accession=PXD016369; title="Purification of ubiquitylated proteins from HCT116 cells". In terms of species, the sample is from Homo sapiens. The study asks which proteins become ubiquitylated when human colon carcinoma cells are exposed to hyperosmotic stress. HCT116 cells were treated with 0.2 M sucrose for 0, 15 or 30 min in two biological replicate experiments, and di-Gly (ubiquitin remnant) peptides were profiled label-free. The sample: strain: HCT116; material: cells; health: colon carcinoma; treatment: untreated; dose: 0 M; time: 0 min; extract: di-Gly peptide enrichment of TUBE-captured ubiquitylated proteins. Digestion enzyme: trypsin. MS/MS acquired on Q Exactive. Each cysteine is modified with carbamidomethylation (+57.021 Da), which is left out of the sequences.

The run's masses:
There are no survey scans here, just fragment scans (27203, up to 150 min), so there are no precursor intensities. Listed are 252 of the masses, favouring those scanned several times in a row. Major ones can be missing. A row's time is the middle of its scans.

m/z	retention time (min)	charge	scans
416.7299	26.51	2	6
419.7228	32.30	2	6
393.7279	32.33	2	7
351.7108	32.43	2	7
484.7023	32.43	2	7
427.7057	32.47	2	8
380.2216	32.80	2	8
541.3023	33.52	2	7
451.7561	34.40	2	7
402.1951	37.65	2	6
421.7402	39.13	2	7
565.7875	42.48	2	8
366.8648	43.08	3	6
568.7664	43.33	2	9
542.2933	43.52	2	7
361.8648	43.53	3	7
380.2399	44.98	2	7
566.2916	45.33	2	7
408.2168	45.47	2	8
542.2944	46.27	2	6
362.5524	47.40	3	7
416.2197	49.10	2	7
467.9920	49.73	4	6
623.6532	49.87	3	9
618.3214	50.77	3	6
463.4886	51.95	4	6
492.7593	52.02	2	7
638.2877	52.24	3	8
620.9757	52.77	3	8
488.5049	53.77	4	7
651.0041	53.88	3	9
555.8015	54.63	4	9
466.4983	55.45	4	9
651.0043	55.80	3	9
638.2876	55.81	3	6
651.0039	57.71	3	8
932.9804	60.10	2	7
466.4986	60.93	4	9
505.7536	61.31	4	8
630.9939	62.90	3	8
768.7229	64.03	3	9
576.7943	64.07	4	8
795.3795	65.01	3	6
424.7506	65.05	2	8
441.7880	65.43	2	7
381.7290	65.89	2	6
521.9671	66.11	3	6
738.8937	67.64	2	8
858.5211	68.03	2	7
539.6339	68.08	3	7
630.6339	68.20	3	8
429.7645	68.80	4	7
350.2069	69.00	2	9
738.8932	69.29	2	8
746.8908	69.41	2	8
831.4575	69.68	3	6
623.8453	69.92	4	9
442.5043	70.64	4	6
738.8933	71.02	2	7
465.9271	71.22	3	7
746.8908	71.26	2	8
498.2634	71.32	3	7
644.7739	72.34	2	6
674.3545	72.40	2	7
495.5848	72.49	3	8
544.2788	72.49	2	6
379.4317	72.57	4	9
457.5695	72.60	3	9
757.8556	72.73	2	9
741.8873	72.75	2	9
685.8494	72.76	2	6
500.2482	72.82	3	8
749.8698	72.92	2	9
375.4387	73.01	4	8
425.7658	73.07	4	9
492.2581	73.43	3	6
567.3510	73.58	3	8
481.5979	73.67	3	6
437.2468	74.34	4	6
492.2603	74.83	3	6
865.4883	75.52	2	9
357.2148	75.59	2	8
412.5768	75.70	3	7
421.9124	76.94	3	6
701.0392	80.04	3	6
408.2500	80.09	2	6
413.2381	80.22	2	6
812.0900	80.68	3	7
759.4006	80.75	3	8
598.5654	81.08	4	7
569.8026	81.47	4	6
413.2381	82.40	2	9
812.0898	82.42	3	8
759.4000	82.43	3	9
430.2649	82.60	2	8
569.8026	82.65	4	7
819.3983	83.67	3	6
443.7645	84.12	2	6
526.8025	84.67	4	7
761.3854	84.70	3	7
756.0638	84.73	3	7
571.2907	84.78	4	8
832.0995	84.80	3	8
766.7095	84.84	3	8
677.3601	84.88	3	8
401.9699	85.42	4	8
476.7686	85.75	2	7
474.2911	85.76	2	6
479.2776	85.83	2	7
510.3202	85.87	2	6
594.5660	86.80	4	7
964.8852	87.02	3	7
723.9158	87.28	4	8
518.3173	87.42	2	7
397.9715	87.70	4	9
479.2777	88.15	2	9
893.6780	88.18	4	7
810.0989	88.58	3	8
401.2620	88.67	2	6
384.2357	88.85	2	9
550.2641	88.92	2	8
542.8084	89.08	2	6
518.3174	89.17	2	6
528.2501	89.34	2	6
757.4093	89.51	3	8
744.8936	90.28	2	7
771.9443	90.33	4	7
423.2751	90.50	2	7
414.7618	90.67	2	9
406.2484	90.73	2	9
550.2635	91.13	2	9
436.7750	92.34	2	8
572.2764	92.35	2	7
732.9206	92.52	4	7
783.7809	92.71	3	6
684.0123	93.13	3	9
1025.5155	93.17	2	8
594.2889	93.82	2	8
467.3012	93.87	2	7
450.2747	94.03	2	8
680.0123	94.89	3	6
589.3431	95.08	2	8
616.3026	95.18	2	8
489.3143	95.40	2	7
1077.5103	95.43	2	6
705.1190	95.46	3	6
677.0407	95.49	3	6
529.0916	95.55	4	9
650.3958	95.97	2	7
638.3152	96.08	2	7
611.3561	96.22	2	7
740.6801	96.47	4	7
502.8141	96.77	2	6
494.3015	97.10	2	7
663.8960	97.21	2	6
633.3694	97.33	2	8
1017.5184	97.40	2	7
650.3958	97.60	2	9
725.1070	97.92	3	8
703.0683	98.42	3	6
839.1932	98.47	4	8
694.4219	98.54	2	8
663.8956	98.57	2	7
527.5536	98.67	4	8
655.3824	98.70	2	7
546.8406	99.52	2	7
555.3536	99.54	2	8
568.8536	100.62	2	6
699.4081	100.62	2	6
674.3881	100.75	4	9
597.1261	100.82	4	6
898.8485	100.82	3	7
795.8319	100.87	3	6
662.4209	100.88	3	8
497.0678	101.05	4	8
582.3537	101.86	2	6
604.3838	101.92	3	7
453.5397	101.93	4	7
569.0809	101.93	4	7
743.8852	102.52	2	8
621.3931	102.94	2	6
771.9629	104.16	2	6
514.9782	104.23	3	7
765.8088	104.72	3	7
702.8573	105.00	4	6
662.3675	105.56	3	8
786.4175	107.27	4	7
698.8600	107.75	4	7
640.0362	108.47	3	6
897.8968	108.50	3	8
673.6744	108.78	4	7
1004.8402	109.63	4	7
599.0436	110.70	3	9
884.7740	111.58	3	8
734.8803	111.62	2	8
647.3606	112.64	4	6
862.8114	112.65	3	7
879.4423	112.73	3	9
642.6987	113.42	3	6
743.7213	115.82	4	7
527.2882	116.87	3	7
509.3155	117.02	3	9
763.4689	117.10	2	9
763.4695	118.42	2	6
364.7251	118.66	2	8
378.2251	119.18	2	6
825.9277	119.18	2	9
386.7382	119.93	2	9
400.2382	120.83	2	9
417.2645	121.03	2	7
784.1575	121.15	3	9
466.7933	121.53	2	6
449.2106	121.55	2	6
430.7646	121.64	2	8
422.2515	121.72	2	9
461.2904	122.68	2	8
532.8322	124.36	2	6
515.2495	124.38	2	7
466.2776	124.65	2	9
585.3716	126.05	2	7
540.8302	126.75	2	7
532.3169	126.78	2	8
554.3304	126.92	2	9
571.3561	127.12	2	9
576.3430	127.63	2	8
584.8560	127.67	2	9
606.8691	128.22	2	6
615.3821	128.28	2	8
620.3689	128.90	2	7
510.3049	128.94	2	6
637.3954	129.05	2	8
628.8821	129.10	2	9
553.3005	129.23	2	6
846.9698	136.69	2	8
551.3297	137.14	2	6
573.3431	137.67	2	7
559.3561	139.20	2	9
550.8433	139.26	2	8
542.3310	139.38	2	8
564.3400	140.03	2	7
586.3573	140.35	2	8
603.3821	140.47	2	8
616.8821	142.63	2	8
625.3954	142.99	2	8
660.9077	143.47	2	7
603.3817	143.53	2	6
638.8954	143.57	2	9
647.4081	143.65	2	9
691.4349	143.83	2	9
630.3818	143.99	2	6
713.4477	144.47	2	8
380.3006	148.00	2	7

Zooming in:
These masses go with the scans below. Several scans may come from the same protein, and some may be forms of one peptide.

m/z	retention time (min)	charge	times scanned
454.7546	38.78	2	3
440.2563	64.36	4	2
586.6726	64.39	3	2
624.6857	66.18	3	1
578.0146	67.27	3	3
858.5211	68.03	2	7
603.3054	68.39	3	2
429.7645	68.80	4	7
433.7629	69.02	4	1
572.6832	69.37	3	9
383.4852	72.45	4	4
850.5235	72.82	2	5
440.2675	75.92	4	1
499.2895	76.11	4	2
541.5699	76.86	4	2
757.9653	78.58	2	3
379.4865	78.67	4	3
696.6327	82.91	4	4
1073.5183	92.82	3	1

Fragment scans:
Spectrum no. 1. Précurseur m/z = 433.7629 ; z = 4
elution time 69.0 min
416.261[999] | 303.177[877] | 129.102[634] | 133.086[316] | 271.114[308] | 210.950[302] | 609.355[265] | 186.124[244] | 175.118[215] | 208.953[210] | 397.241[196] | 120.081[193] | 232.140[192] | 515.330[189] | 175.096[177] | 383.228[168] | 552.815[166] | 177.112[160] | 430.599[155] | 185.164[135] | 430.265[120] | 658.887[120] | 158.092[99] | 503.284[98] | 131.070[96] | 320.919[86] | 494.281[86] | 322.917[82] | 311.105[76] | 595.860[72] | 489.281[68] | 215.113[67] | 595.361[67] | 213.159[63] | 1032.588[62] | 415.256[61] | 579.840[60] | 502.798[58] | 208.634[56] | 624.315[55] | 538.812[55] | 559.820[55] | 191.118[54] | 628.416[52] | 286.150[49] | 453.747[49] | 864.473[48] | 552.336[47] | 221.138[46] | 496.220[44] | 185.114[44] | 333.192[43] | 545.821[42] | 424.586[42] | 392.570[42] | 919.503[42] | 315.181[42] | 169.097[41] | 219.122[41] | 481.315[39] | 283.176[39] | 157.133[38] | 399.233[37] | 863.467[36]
Labelled peaks: 120.081 [immonium F], 158.092 [y1-NH3], 169.097 [b2-NH3], 175.118 [y1], 185.164 [VL-CO internal], 186.124 [b2], 208.634 [y4^2], 213.159 [VL internal], 215.113 [y2-NH3], 232.140 [y2], 283.176 [KPG internal], 286.150 [y3-NH3], 303.177 [y3], 311.105 [FM[+31.9898] internal], 315.181 [b3-H2O], 333.192 [b3], 399.233 [y4-NH3], 416.261 [y4], 453.747 [b8^2], 481.315 [PGKVV internal], 496.220 [b4], 503.284 [b9^2], 515.330 [y5], 552.815 [b10^2], 609.355 [b11^2], 624.315 [b5], 628.416 [y6], 658.887 [b12^2]
Peptide candidates: {"GKFM[+31.9898]KPGKVVLVLAGR": "90%"}

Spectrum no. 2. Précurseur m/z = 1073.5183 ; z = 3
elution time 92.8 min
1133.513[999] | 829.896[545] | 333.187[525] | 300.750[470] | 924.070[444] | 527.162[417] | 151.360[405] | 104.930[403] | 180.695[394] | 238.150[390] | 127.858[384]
Labelled peaks: 333.187 [y2], 829.896 [b13^2], 1133.513 [y9]
Peptide candidates: {"LM[+15.9949]YQELK[+114.0429]VPAEEPANELPM[+15.9949]NEIEAWK": "60%"}

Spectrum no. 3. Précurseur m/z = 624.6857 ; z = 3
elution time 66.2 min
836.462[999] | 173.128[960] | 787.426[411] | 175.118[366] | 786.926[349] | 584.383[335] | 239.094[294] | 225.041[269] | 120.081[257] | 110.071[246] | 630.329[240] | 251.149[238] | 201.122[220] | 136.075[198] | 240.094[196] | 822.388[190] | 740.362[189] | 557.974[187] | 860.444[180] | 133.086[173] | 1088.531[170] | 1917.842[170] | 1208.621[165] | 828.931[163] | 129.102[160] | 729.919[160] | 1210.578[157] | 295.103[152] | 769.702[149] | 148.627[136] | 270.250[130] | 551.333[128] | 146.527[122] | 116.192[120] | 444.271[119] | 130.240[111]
Labelled peaks: 120.081 [immonium F], 173.128 [a2], 175.118 [y1], 201.122 [b2], 551.333 [y9^2], 557.974 [y13^3], 584.383 [y5], 729.919 [y11^2], 786.926 [y12^2], 787.426 [y12^2+i], 836.462 [y13^2]
Peptide candidates: {"TVVNK[+114.0429]DVFRDPALKR": "90%"}

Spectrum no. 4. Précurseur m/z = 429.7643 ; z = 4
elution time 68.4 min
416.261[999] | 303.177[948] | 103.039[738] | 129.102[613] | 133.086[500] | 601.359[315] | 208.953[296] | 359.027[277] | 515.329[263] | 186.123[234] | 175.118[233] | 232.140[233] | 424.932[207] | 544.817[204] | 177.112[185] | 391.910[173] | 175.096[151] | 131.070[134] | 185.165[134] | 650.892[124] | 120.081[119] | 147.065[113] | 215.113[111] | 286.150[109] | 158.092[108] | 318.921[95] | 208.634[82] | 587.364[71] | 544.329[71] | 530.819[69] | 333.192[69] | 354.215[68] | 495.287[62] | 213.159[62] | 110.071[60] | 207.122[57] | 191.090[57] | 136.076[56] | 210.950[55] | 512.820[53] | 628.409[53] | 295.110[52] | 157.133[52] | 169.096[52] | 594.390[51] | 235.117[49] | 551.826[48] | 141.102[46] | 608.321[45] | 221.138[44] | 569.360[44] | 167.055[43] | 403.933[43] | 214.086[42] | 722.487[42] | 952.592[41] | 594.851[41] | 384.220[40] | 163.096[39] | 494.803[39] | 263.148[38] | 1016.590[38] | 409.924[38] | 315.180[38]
Relative to scan 1, this peptide measures about 15.99 Da lighter. Recurring here: scan 1's b3, y1, y2, y3, y4, y4^2, y5 and y6. Moved by the same mass, divided by the ion's charge: scan 1's b5 to 608.321, b9^2 to 495.287, b10^2 to 544.817, b11^2 to 601.359, b12^2 to 650.892.
Labelled peaks: 120.081 [immonium F], 158.092 [y1-NH3], 169.096 [b2-NH3], 175.118 [y1], 185.165 [VL-CO internal], 186.123 [b2], 208.634 [y4^2], 213.159 [VL internal], 215.113 [y2-NH3], 232.140 [y2], 286.150 [y3-NH3], 295.110 [FM[+15.9949] internal], 303.177 [y3], 315.180 [b3-H2O], 333.192 [b3], 416.261 [y4], 495.287 [b9^2], 515.329 [y5], 544.817 [b10^2], 601.359 [b11^2], 608.321 [b5], 628.409 [y6], 650.892 [b12^2]
Peptide candidates: {"GKFM[+15.9949]KPGKVVLVLAGR": "99%"}

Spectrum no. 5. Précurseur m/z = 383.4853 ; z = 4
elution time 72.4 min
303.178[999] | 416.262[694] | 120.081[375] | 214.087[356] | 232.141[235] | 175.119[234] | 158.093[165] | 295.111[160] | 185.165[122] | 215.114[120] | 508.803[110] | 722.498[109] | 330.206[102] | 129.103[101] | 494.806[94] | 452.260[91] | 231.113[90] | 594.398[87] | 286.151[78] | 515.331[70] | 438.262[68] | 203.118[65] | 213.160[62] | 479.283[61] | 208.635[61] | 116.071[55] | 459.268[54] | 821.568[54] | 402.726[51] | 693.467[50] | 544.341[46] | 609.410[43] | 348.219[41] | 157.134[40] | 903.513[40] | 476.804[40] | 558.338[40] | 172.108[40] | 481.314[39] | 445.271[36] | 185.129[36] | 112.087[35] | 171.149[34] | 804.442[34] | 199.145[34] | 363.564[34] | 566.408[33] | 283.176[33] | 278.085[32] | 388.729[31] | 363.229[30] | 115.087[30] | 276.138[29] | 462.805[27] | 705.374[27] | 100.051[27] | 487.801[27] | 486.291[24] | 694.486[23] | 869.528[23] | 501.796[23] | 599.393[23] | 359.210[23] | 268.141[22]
Relative to scan 4, the neutral mass is about 185.12 Da lighter. The peaks in common include scan 4's y1, y2, y3, y4, y4^2 and y5. Moved by the same mass, divided by the ion's charge: that scan's b9^2 to 402.726 (b7^2 here), b10^2 to 452.260 (b8^2 here), b11^2 to 508.803 (b9^2 here), b12^2 to 558.338 (b10^2 here).
Labelled peaks: 112.087 [immonium R-NH3], 120.081 [immonium F], 157.134 [LA-CO internal], 158.093 [y1-NH3], 171.149 [VV-CO internal], 175.119 [y1], 185.129 [LA internal], 185.165 [VL-CO internal], 199.145 [VV internal], 208.635 [y4^2], 213.160 [VL internal], 215.114 [y2-NH3], 231.113 [b2-CH4SO], 232.141 [y2], 276.138 [M[+15.9949]K internal], 283.176 [KPG internal], 286.151 [y3-NH3], 295.111 [b2], 303.178 [y3], 359.210 [b3-CH4SO], 402.726 [b7^2], 416.262 [y4], 452.260 [b8^2], 481.314 [PGKVV internal], 508.803 [b9^2], 515.331 [y5], 558.338 [b10^2], 594.398 [PGKVVL internal], 705.374 [b6], 804.442 [b7], 903.513 [b8]
Peptide candidates: {"FM[+15.9949]KPGKVVLVLAGR": "99%"}

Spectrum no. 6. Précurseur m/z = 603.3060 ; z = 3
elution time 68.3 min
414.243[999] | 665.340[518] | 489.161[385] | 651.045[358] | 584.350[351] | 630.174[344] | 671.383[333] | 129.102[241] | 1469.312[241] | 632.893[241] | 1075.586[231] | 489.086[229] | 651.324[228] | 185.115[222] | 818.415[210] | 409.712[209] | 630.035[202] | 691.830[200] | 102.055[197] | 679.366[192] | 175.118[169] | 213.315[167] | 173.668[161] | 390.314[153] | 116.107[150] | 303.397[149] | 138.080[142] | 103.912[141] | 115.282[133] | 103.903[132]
Labelled peaks: 102.055 [immonium E], 175.118 [y1], 409.712 [y8^2], 414.243 [y4], 584.350 [y6], 671.383 [y7], 818.415 [y8]
Peptide candidates: {"K[+114.0429]YVLNEEM[+15.9949]SGLPAAR": "90%"}

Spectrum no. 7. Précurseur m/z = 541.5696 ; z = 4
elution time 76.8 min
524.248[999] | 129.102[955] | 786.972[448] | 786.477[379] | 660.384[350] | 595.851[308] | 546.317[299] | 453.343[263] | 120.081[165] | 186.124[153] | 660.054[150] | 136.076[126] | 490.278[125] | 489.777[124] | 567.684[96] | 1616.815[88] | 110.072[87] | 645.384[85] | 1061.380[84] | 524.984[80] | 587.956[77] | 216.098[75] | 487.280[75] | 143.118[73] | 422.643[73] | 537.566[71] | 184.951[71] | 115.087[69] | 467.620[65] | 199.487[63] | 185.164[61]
Labelled peaks: 120.081 [immonium F], 136.076 [immonium Y], 186.124 [b2], 487.280 [b9^2], 489.777 [y9^2], 490.278 [y9^2+i], 546.317 [y10^2], 595.851 [y11^2], 645.384 [y12^2], 660.054 [y18^3], 660.384 [y18^3+i], 786.477 [y15^2]
Peptide candidates: {"GKFMKPGKVVLVLAGRYSGR": "90%"}

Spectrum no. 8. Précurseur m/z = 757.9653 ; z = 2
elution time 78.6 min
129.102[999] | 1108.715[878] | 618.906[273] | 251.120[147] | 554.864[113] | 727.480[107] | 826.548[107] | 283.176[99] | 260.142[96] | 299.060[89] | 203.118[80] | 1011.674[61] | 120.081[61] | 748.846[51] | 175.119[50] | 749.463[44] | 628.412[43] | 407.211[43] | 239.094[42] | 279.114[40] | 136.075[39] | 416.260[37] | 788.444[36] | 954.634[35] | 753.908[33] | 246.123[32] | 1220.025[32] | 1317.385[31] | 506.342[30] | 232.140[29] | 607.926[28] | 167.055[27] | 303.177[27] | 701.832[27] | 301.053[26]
Against scan 5, this peptide measures about 16.00 Da lighter. The peaks in common include scan 5's y1, y2, y3 and y4. Shifted by that mass: that scan's b2 to 279.114, b7 to 788.444.
Labelled peaks: 120.081 [immonium F], 175.119 [y1], 232.140 [y2], 251.120 [a2], 260.142 [MK internal], 279.114 [b2], 283.176 [KPG internal], 303.177 [y3], 407.211 [b3], 416.260 [y4], 506.342 [y10^2], 554.864 [y11^2], 618.906 [y12^2], 628.412 [y6], 727.480 [y7], 788.444 [b7], 826.548 [y8], 954.634 [y9], 1011.674 [y10], 1108.715 [y11]
Peptide candidates: {"FMKPGKVVLVLAGR": "99%"}

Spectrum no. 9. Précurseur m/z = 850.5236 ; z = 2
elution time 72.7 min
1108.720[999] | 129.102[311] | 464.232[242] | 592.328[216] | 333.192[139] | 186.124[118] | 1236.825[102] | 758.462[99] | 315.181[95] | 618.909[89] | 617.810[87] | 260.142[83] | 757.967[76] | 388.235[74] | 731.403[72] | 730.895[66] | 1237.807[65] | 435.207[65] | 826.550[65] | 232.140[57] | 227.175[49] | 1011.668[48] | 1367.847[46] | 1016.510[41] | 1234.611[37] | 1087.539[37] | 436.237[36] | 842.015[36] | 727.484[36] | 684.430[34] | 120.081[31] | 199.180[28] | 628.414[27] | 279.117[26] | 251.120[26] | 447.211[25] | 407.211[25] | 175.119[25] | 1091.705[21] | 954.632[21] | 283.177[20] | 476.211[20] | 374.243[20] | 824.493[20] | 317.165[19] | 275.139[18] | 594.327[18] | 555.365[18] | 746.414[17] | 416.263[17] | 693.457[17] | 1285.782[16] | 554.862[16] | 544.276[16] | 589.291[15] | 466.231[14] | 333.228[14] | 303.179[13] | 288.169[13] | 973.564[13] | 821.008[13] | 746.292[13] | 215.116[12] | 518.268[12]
Against scan 4, this peptide measures about 16.00 Da lighter. The peaks in common include scan 4's b2, b3, y1, y2, y3, y4 and y6. Shifted by that mass: scan 4's b5 to 592.328.
Labelled peaks: 120.081 [immonium F], 175.119 [y1], 186.124 [b2], 215.116 [y2-NH3], 232.140 [y2], 251.120 [FM-CO internal], 260.142 [MK internal], 279.117 [FM internal], 283.177 [KPG internal], 303.179 [y3], 315.181 [b3-H2O], 333.192 [b3], 407.211 [KFM internal], 416.263 [y4], 436.237 [a4], 447.211 [b4-NH3], 464.232 [b4], 554.862 [y11^2], 555.365 [y11^2+i], 592.328 [b5], 618.909 [y12^2], 628.414 [y6], 684.430 [y13^2], 727.484 [y7], 757.967 [y14^2], 758.462 [y14^2+i], 826.550 [y8], 842.015 [parent-NH3^2], 973.564 [b9], 1011.668 [y10], 1091.705 [y11-NH3], 1108.720 [y11], 1236.825 [y12], 1367.847 [y13]
Peptide candidates: {"GKFMKPGKVVLVLAGR": "99%"}

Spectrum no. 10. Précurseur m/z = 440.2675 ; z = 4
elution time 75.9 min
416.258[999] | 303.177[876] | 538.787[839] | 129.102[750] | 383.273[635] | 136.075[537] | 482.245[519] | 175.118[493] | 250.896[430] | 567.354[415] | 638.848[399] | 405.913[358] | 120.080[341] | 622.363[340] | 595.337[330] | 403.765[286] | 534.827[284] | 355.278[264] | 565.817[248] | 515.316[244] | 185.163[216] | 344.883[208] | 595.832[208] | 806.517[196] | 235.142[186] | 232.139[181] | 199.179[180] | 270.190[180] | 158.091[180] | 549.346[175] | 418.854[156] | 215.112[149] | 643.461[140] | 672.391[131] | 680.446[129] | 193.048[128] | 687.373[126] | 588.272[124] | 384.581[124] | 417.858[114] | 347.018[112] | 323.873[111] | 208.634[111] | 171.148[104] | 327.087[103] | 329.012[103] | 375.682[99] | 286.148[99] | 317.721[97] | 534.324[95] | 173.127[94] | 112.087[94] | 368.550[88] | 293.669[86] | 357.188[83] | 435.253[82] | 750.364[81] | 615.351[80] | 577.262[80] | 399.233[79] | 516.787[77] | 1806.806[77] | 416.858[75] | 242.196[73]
Relative to scan 4, the neutral mass is about 42.01 Da heavier. Recurring here: that scan's y1, y2, y3, y4 and y4^2. Moved by the same mass, divided by the ion's charge: scan 4's b10^2 to 565.817, b11^2 to 622.363.
Labelled peaks: 112.087 [immonium R-NH3], 120.080 [immonium F], 158.091 [y1-NH3], 175.118 [y1], 208.634 [y4^2], 215.112 [y2-NH3], 232.139 [y2], 286.148 [y3-NH3], 303.177 [y3], 357.188 [b3-H2O], 399.233 [y4-NH3], 416.258 [y4], 565.817 [b10^2], 622.363 [b11^2]
Peptide candidates: {"[+42.0106]-GKFM[+15.9949]KPGKVVLVLAGR": "85%"}

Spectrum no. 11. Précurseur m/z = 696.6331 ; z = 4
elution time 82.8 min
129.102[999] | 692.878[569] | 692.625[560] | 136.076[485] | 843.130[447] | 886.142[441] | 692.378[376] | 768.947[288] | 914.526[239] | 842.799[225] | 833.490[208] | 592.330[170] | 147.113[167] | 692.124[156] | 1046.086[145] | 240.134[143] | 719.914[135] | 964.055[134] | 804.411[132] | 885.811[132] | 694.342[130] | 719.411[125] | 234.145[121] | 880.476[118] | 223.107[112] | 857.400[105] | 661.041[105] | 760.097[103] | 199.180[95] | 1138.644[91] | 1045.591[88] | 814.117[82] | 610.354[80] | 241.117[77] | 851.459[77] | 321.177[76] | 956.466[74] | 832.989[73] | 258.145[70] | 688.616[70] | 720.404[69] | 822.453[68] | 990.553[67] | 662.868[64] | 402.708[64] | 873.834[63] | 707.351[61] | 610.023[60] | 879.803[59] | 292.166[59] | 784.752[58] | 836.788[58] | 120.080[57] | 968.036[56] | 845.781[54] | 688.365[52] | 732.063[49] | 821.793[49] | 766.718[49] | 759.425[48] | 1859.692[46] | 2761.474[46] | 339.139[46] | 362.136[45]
Labelled peaks: 129.102 [y1-H2O], 136.076 [immonium Y], 147.113 [y1], 234.145 [y2], 240.134 [b2-H2O], 241.117 [b2-NH3], 258.145 [b2], 321.177 [y3], 402.708 [y8^2], 592.330 [y6], 692.124 [parent-H2O^4], 692.378 [parent-NH3^4], 692.625 [parent-NH3^4+i], 692.878 [parent-NH3^4+2i], 707.351 [y7], 759.425 [y20^3], 804.411 [y8], 842.799 [y22^3], 843.130 [y22^3+i], 879.803 [b23^3], 885.811 [y23^3], 990.553 [b16^2], 1138.644 [y20^2]
Peptide candidates: {"KESYSIYIYKVLKQVHPDTGISSK": "90%"}

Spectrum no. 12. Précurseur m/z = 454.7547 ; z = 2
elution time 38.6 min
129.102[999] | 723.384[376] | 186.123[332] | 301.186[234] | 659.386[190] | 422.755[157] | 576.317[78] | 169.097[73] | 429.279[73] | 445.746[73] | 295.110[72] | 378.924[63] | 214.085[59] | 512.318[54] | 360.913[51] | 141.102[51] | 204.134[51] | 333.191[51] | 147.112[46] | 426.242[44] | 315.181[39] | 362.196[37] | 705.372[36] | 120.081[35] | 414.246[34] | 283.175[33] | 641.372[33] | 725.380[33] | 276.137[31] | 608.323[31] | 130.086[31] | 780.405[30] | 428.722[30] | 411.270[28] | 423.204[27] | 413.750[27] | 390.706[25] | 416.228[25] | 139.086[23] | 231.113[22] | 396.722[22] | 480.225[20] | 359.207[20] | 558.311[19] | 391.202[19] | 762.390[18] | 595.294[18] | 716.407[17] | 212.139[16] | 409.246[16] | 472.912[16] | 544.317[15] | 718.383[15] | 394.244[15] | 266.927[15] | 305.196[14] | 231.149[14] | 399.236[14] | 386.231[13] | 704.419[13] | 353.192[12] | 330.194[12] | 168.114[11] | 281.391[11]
Compared with scan 4, this peptide measures about 807.53 Da lighter. The peaks in common include that scan's b2, b3 and b5.
Labelled peaks: 120.081 [immonium F], 129.102 [y1-H2O], 130.086 [y1-NH3], 147.112 [y1], 168.114 [b2-H2O], 169.097 [b2-NH3], 186.123 [b2], 204.134 [y2], 276.137 [M[+15.9949]K internal], 283.175 [y3-H2O], 295.110 [FM[+15.9949] internal], 301.186 [y3], 305.196 [a3], 315.181 [b3-H2O], 330.194 [y6-CH4SO^2], 333.191 [b3], 353.192 [b6^2], 362.196 [y6^2], 394.244 [y7-CH4SO^2], 411.270 [y4-H2O], 416.228 [b4-CH4SO], 422.755 [parent-CH4SO^2], 423.204 [KFM[+15.9949] internal], 426.242 [y7^2], 429.279 [y4], 445.746 [parent-H2O^2], 480.225 [b4], 512.318 [y5-CH4SO], 576.317 [y5], 608.323 [b5], 641.372 [b6-CH4SO], 659.386 [y6-CH4SO], 705.372 [b6], 723.384 [y6], 762.390 [b7]
Peptide candidates: {"GKFM[+15.9949]KPGK": "99%"}

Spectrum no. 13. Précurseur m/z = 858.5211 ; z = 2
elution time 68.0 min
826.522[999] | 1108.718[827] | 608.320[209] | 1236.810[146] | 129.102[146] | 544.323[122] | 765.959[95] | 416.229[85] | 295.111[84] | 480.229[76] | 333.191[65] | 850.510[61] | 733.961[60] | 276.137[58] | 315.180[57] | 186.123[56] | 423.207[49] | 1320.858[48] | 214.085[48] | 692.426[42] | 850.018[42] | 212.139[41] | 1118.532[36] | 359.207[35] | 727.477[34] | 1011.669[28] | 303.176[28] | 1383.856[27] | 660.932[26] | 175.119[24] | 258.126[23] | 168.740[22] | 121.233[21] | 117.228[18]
The same neutral mass as scan 4, at another charge and at about the same time. Shared peaks include that scan's b2, b3, b5, y1 and y3.
Labelled peaks: 175.119 [y1], 186.123 [b2], 276.137 [M[+15.9949]K internal], 295.111 [FM[+15.9949] internal], 303.176 [y3], 315.180 [b3-H2O], 333.191 [b3], 416.229 [b4-CH4SO], 423.207 [KFM[+15.9949] internal], 480.229 [b4], 544.323 [b5-CH4SO], 608.320 [b5], 692.426 [y13^2], 727.477 [y7], 733.961 [y14-CH4SO^2], 765.959 [y14^2], 826.522 [parent-CH4SO^2], 1011.669 [y10], 1108.718 [y11], 1236.810 [y12], 1383.856 [y13]
Peptide candidates: {"GKFM[+15.9949]KPGKVVLVLAGR": "99%"}

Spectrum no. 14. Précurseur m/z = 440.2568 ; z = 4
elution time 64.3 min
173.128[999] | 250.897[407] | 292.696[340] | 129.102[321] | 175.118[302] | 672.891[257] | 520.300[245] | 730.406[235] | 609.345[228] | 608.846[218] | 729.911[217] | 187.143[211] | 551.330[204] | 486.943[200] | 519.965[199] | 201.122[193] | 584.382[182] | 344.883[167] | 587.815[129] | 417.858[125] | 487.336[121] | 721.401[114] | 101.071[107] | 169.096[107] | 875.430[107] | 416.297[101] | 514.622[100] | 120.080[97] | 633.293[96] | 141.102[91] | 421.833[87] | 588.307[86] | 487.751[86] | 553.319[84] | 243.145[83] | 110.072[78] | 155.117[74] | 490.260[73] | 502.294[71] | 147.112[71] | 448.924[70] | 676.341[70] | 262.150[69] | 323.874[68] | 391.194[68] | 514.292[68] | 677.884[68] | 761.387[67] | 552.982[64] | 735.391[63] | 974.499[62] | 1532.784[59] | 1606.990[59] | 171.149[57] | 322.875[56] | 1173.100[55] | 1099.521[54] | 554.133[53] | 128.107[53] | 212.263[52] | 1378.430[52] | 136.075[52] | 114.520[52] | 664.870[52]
Relative to scan 3, the neutral mass is about 114.04 Da lighter. Shared peaks include scan 3's b2, y1, y5 and y9^2. Moved by the same mass, divided by the ion's charge: scan 3's y11^2 to 672.891, y12^2 to 729.911, y13^3 to 519.965.
Labelled peaks: 120.080 [immonium F], 141.102 [PA-CO internal], 169.096 [PA internal], 173.128 [a2], 175.118 [y1], 201.122 [b2], 243.145 [NK internal], 292.696 [y5^2], 416.297 [y3], 448.924 [y11^3], 486.943 [y12^3], 487.336 [y4], 519.965 [y13^3], 520.300 [y13^3+i], 551.330 [y9^2], 552.982 [y14^3], 553.319 [y14^3+i], 584.382 [y5], 587.815 [b10^2], 608.846 [y10^2], 609.345 [y10^2+i], 672.891 [y11^2], 721.401 [y12-NH3^2], 729.911 [y12^2], 730.406 [y12^2+i]
Peptide candidates: {"TVVNKDVFRDPALKR": "99%"}

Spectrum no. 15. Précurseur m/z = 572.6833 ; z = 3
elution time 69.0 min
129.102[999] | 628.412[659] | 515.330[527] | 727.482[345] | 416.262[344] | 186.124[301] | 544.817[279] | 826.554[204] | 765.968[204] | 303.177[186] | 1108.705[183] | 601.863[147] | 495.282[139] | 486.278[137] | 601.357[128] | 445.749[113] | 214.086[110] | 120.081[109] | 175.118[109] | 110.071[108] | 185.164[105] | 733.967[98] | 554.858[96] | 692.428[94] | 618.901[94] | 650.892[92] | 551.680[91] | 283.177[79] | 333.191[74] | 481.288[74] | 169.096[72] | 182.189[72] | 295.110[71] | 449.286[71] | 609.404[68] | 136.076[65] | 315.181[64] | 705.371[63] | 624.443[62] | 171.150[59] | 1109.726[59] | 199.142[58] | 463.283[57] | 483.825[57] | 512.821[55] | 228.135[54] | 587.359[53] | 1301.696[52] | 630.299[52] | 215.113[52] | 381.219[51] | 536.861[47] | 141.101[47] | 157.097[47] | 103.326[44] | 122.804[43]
The same neutral mass as scan 4, at another charge. The peaks in common include scan 4's b10^2, b11^2, b12^2, y1, y3, y4, y5 and y6.
Labelled peaks: 120.081 [immonium F], 169.096 [b2-NH3], 171.150 [VV-CO internal], 175.118 [y1], 186.124 [b2], 199.142 [VV internal], 215.113 [y2-NH3], 283.177 [KPG internal], 295.110 [FM[+15.9949] internal], 303.177 [y3], 315.181 [b3-H2O], 333.191 [b3], 416.262 [y4], 445.749 [b8^2], 486.278 [b9-H2O^2], 495.282 [b9^2], 515.330 [y5], 544.817 [b10^2], 554.858 [y11^2], 601.357 [b11^2], 601.863 [b11^2+i], 618.901 [y12^2], 628.412 [y6], 650.892 [b12^2], 692.428 [y13^2], 705.371 [b6], 727.482 [y7], 733.967 [y14-CH4SO^2], 765.968 [y14^2], 826.554 [y8], 1108.705 [y11]
Peptide candidates: {"GKFM[+15.9949]KPGKVVLVLAGR": "99%"}

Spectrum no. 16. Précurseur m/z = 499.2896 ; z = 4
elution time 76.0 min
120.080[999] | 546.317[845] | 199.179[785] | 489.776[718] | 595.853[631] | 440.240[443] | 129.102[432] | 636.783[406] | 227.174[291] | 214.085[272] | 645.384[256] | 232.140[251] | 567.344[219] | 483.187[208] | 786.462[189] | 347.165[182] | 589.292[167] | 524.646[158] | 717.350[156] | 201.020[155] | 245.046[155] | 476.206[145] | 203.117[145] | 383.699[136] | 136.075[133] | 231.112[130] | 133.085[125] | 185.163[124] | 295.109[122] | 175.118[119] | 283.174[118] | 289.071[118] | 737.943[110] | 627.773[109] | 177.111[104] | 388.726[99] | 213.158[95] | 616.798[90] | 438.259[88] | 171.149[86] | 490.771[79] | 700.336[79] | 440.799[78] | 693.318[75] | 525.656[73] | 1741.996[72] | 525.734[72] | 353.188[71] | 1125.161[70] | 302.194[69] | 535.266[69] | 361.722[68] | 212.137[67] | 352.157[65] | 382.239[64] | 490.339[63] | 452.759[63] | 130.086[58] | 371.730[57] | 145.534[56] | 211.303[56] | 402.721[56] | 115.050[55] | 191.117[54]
Relative to scan 5, the neutral mass is about 463.22 Da heavier. The peaks in common include scan 5's b2, b7^2, y1 and y2. Moved by the same mass, divided by the ion's charge: that scan's y4^2 to 440.240 (y8^2 here).
Labelled peaks: 120.080 [immonium F], 136.075 [immonium Y], 175.118 [y1], 185.163 [VL-CO internal], 213.158 [VL internal], 231.112 [b2-CH4SO], 232.140 [y2], 283.174 [KPG internal], 295.109 [b2], 353.188 [b6^2], 382.239 [PGKV internal], 383.699 [y7^2], 402.721 [b7^2], 440.240 [y8^2], 489.776 [y9^2], 524.646 [y15^3], 546.317 [y10^2], 567.344 [y16^3], 595.853 [y11^2], 645.384 [y12^2], 737.943 [y14^2], 786.462 [y15^2]
Peptide candidates: {"FM[+15.9949]KPGKVVLVLAGRYSGR": "99%"}

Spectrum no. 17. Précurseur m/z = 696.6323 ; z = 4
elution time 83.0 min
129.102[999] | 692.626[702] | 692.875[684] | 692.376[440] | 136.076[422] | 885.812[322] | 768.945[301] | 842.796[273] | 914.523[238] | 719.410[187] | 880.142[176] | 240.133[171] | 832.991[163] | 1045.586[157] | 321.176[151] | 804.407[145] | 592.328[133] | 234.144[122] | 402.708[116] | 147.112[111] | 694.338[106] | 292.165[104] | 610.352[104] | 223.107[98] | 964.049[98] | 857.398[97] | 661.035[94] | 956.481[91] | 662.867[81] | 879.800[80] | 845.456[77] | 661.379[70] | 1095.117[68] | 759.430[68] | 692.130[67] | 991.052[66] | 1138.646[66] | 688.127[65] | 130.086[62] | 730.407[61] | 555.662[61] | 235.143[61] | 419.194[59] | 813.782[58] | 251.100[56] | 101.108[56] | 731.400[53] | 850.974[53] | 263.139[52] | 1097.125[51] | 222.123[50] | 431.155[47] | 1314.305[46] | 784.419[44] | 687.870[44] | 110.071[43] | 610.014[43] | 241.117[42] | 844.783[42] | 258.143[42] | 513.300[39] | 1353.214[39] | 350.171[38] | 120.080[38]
Same precursor as scan 11 and at about the same time. The peaks in common include that scan's y3, y6, y8, y8^2, y20^2, y20^3, y22^3 and y23^3.
Labelled peaks: 101.108 [a1], 110.071 [immonium H], 129.102 [y1-H2O], 130.086 [y1-NH3], 136.076 [immonium Y], 147.112 [y1], 234.144 [y2], 240.133 [b2-H2O], 241.117 [b2-NH3], 258.143 [b2], 321.176 [y3], 402.708 [y8^2], 592.328 [y6], 687.870 [b11^2], 692.130 [parent-H2O^4], 692.376 [parent-NH3^4], 692.626 [parent-NH3^4+i], 692.875 [parent-NH3^4+2i], 730.407 [y19^3], 731.400 [b18^3], 759.430 [y20^3], 804.407 [y8], 813.782 [y21^3], 842.796 [y22^3], 879.800 [b23^3], 880.142 [b23^3+i], 885.812 [y23^3], 1095.117 [y19^2], 1138.646 [y20^2]
Peptide candidates: {"KESYSIYIYKVLKQVHPDTGISSK": "90%"}

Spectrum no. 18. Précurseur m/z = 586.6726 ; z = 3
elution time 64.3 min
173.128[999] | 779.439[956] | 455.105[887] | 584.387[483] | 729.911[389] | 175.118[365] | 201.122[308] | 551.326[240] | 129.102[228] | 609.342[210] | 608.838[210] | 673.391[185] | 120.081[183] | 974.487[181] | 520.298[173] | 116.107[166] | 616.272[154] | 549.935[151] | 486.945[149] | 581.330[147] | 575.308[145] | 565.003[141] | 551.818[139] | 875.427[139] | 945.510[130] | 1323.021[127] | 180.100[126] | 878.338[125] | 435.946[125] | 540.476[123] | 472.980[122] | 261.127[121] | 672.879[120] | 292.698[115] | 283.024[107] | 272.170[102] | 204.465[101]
Same neutral mass as scan 14, in a different charge state and at about the same time. The peaks in common include scan 14's y1, y5, y5^2, y9^2, y10^2, y11^2, y12^2 and y12^3.
Labelled peaks: 120.081 [immonium F], 173.128 [a2], 175.118 [y1], 201.122 [b2], 292.698 [y5^2], 486.945 [y12^3], 551.326 [y9^2], 584.387 [y5], 608.838 [y10^2], 609.342 [y10^2+i], 672.879 [y11^2], 729.911 [y12^2], 779.439 [y13^2]
Peptide candidates: {"TVVNKDVFRDPALKR": "99%"}

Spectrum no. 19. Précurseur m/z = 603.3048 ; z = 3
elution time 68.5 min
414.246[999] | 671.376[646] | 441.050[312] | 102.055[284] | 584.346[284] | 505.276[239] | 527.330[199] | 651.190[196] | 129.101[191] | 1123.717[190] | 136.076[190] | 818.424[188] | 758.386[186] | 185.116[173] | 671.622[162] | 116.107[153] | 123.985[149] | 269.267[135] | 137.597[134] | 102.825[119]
Same precursor as scan 6 and at about the same time. Recurring here: scan 6's y4, y6, y7 and y8.
Labelled peaks: 102.055 [immonium E], 136.076 [immonium Y], 414.246 [y4], 505.276 [b3], 527.330 [y5], 584.346 [y6], 671.376 [y7], 818.424 [y8]
Peptide candidates: {"K[+114.0429]YVLNEEM[+15.9949]SGLPAAR": "90%"}

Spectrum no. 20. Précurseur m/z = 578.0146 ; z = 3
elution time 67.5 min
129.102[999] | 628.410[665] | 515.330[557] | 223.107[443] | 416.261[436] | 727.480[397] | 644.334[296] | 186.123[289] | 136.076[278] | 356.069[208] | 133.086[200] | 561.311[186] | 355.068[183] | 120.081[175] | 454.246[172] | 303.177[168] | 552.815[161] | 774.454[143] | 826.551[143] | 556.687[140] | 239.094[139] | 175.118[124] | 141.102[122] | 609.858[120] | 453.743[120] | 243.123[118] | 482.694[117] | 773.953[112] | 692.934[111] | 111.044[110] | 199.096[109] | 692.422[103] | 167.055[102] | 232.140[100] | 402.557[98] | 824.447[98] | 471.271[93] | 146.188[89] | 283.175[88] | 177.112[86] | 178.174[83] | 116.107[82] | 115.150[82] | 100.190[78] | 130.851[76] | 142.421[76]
The same neutral mass as scan 1, in a different charge state, but 2 min earlier. The peaks in common include scan 1's b8^2, b10^2, y1, y2, y3, y4, y5 and y6.
Labelled peaks: 120.081 [immonium F], 175.118 [y1], 186.123 [b2], 232.140 [y2], 283.175 [KPG internal], 303.177 [y3], 416.261 [y4], 453.743 [b8^2], 515.330 [y5], 552.815 [b10^2], 628.410 [y6], 727.480 [y7], 773.953 [y14^2], 774.454 [y14^2+i], 826.551 [y8]
Peptide candidates: {"GKFM[+31.9898]KPGKVVLVLAGR": "80%"}

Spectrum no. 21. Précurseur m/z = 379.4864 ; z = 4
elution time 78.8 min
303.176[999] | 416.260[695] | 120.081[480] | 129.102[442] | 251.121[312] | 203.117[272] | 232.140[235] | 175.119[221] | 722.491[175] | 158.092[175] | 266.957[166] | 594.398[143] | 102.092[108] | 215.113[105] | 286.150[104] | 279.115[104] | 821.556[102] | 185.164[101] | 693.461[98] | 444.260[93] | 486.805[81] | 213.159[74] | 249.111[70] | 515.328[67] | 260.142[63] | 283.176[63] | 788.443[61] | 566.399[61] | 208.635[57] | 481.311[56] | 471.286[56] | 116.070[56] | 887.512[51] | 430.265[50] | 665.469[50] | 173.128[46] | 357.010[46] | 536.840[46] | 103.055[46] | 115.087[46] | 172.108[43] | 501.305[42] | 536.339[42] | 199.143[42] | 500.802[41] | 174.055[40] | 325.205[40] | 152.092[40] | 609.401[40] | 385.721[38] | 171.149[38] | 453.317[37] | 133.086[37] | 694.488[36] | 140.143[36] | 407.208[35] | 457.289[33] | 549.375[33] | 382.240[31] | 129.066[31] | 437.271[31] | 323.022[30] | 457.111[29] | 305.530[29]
Same neutral mass as scan 8, in a different charge state and at about the same time. The peaks in common include scan 8's b2, b3, b7, y1, y2, y3 and y4.
Labelled peaks: 120.081 [immonium F], 129.066 [AG internal], 152.092 [y3^2], 158.092 [y1-NH3], 171.149 [VV-CO internal], 175.119 [y1], 185.164 [VL-CO internal], 199.143 [VV internal], 208.635 [y4^2], 213.159 [VL internal], 215.113 [y2-NH3], 232.140 [y2], 251.121 [a2], 260.142 [MK internal], 279.115 [b2], 283.176 [KPG internal], 286.150 [y3-NH3], 303.176 [y3], 382.240 [PGKV internal], 385.721 [b7-H2O^2], 407.208 [b3], 416.260 [y4], 444.260 [b8^2], 481.311 [PGKVV internal], 500.802 [b9^2], 501.305 [b9^2+i], 515.328 [y5], 594.398 [PGKVVL internal], 788.443 [b7], 887.512 [b8]
Peptide candidates: {"FMKPGKVVLVLAGR": "99%"}

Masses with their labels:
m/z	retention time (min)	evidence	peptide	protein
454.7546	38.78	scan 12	GKFM[+15.9949]KPGK	RPL27
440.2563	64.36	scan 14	TVVNKDVFRDPALKR	RPL27
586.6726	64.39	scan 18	TVVNKDVFRDPALKR	RPL27
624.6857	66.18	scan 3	TVVNK[+114.0429]DVFRDPALKR	RPL27
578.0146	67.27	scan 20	GKFM[+31.9898]KPGKVVLVLAGR (uncertain)	RPL27, if the peptide is right
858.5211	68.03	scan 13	GKFM[+15.9949]KPGKVVLVLAGR	RPL27
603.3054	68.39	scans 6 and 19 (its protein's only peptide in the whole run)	K[+114.0429]YVLNEEM[+15.9949]SGLPAAR	FAR1 (rests on one peptide)
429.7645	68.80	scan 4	GKFM[+15.9949]KPGKVVLVLAGR	RPL27
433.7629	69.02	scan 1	GKFM[+31.9898]KPGKVVLVLAGR	RPL27
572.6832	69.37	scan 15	GKFM[+15.9949]KPGKVVLVLAGR	RPL27
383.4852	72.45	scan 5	FM[+15.9949]KPGKVVLVLAGR	RPL27
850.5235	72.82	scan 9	GKFMKPGKVVLVLAGR	RPL27
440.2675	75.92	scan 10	[+42.0106]-GKFM[+15.9949]KPGKVVLVLAGR	RPL27
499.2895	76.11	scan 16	FM[+15.9949]KPGKVVLVLAGRYSGR	RPL27
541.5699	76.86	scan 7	GKFMKPGKVVLVLAGRYSGR	RPL27
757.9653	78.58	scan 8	FMKPGKVVLVLAGR	RPL27
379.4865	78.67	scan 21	FMKPGKVVLVLAGR	RPL27
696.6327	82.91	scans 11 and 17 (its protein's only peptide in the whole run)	KESYSIYIYKVLKQVHPDTGISSK	H2BC1 (rests on one peptide)
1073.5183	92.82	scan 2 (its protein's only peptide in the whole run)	LM[+15.9949]YQELK[+114.0429]VPAEEPANELPM[+15.9949]NEIEAWK (uncertain)	PLD3, if the peptide is right (rests on one peptide)

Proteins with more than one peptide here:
- Scans 1, 3, 4, 5, 7, 8, 9, 10, 12, 13, 14, 15, 16, 18 and 21: 6 peptides of Large ribosomal subunit protein eL27 (RPL27, P61353). These scans cover residues 2-21 and 94-108 of its 136 residues. Scan 20 may belong here too.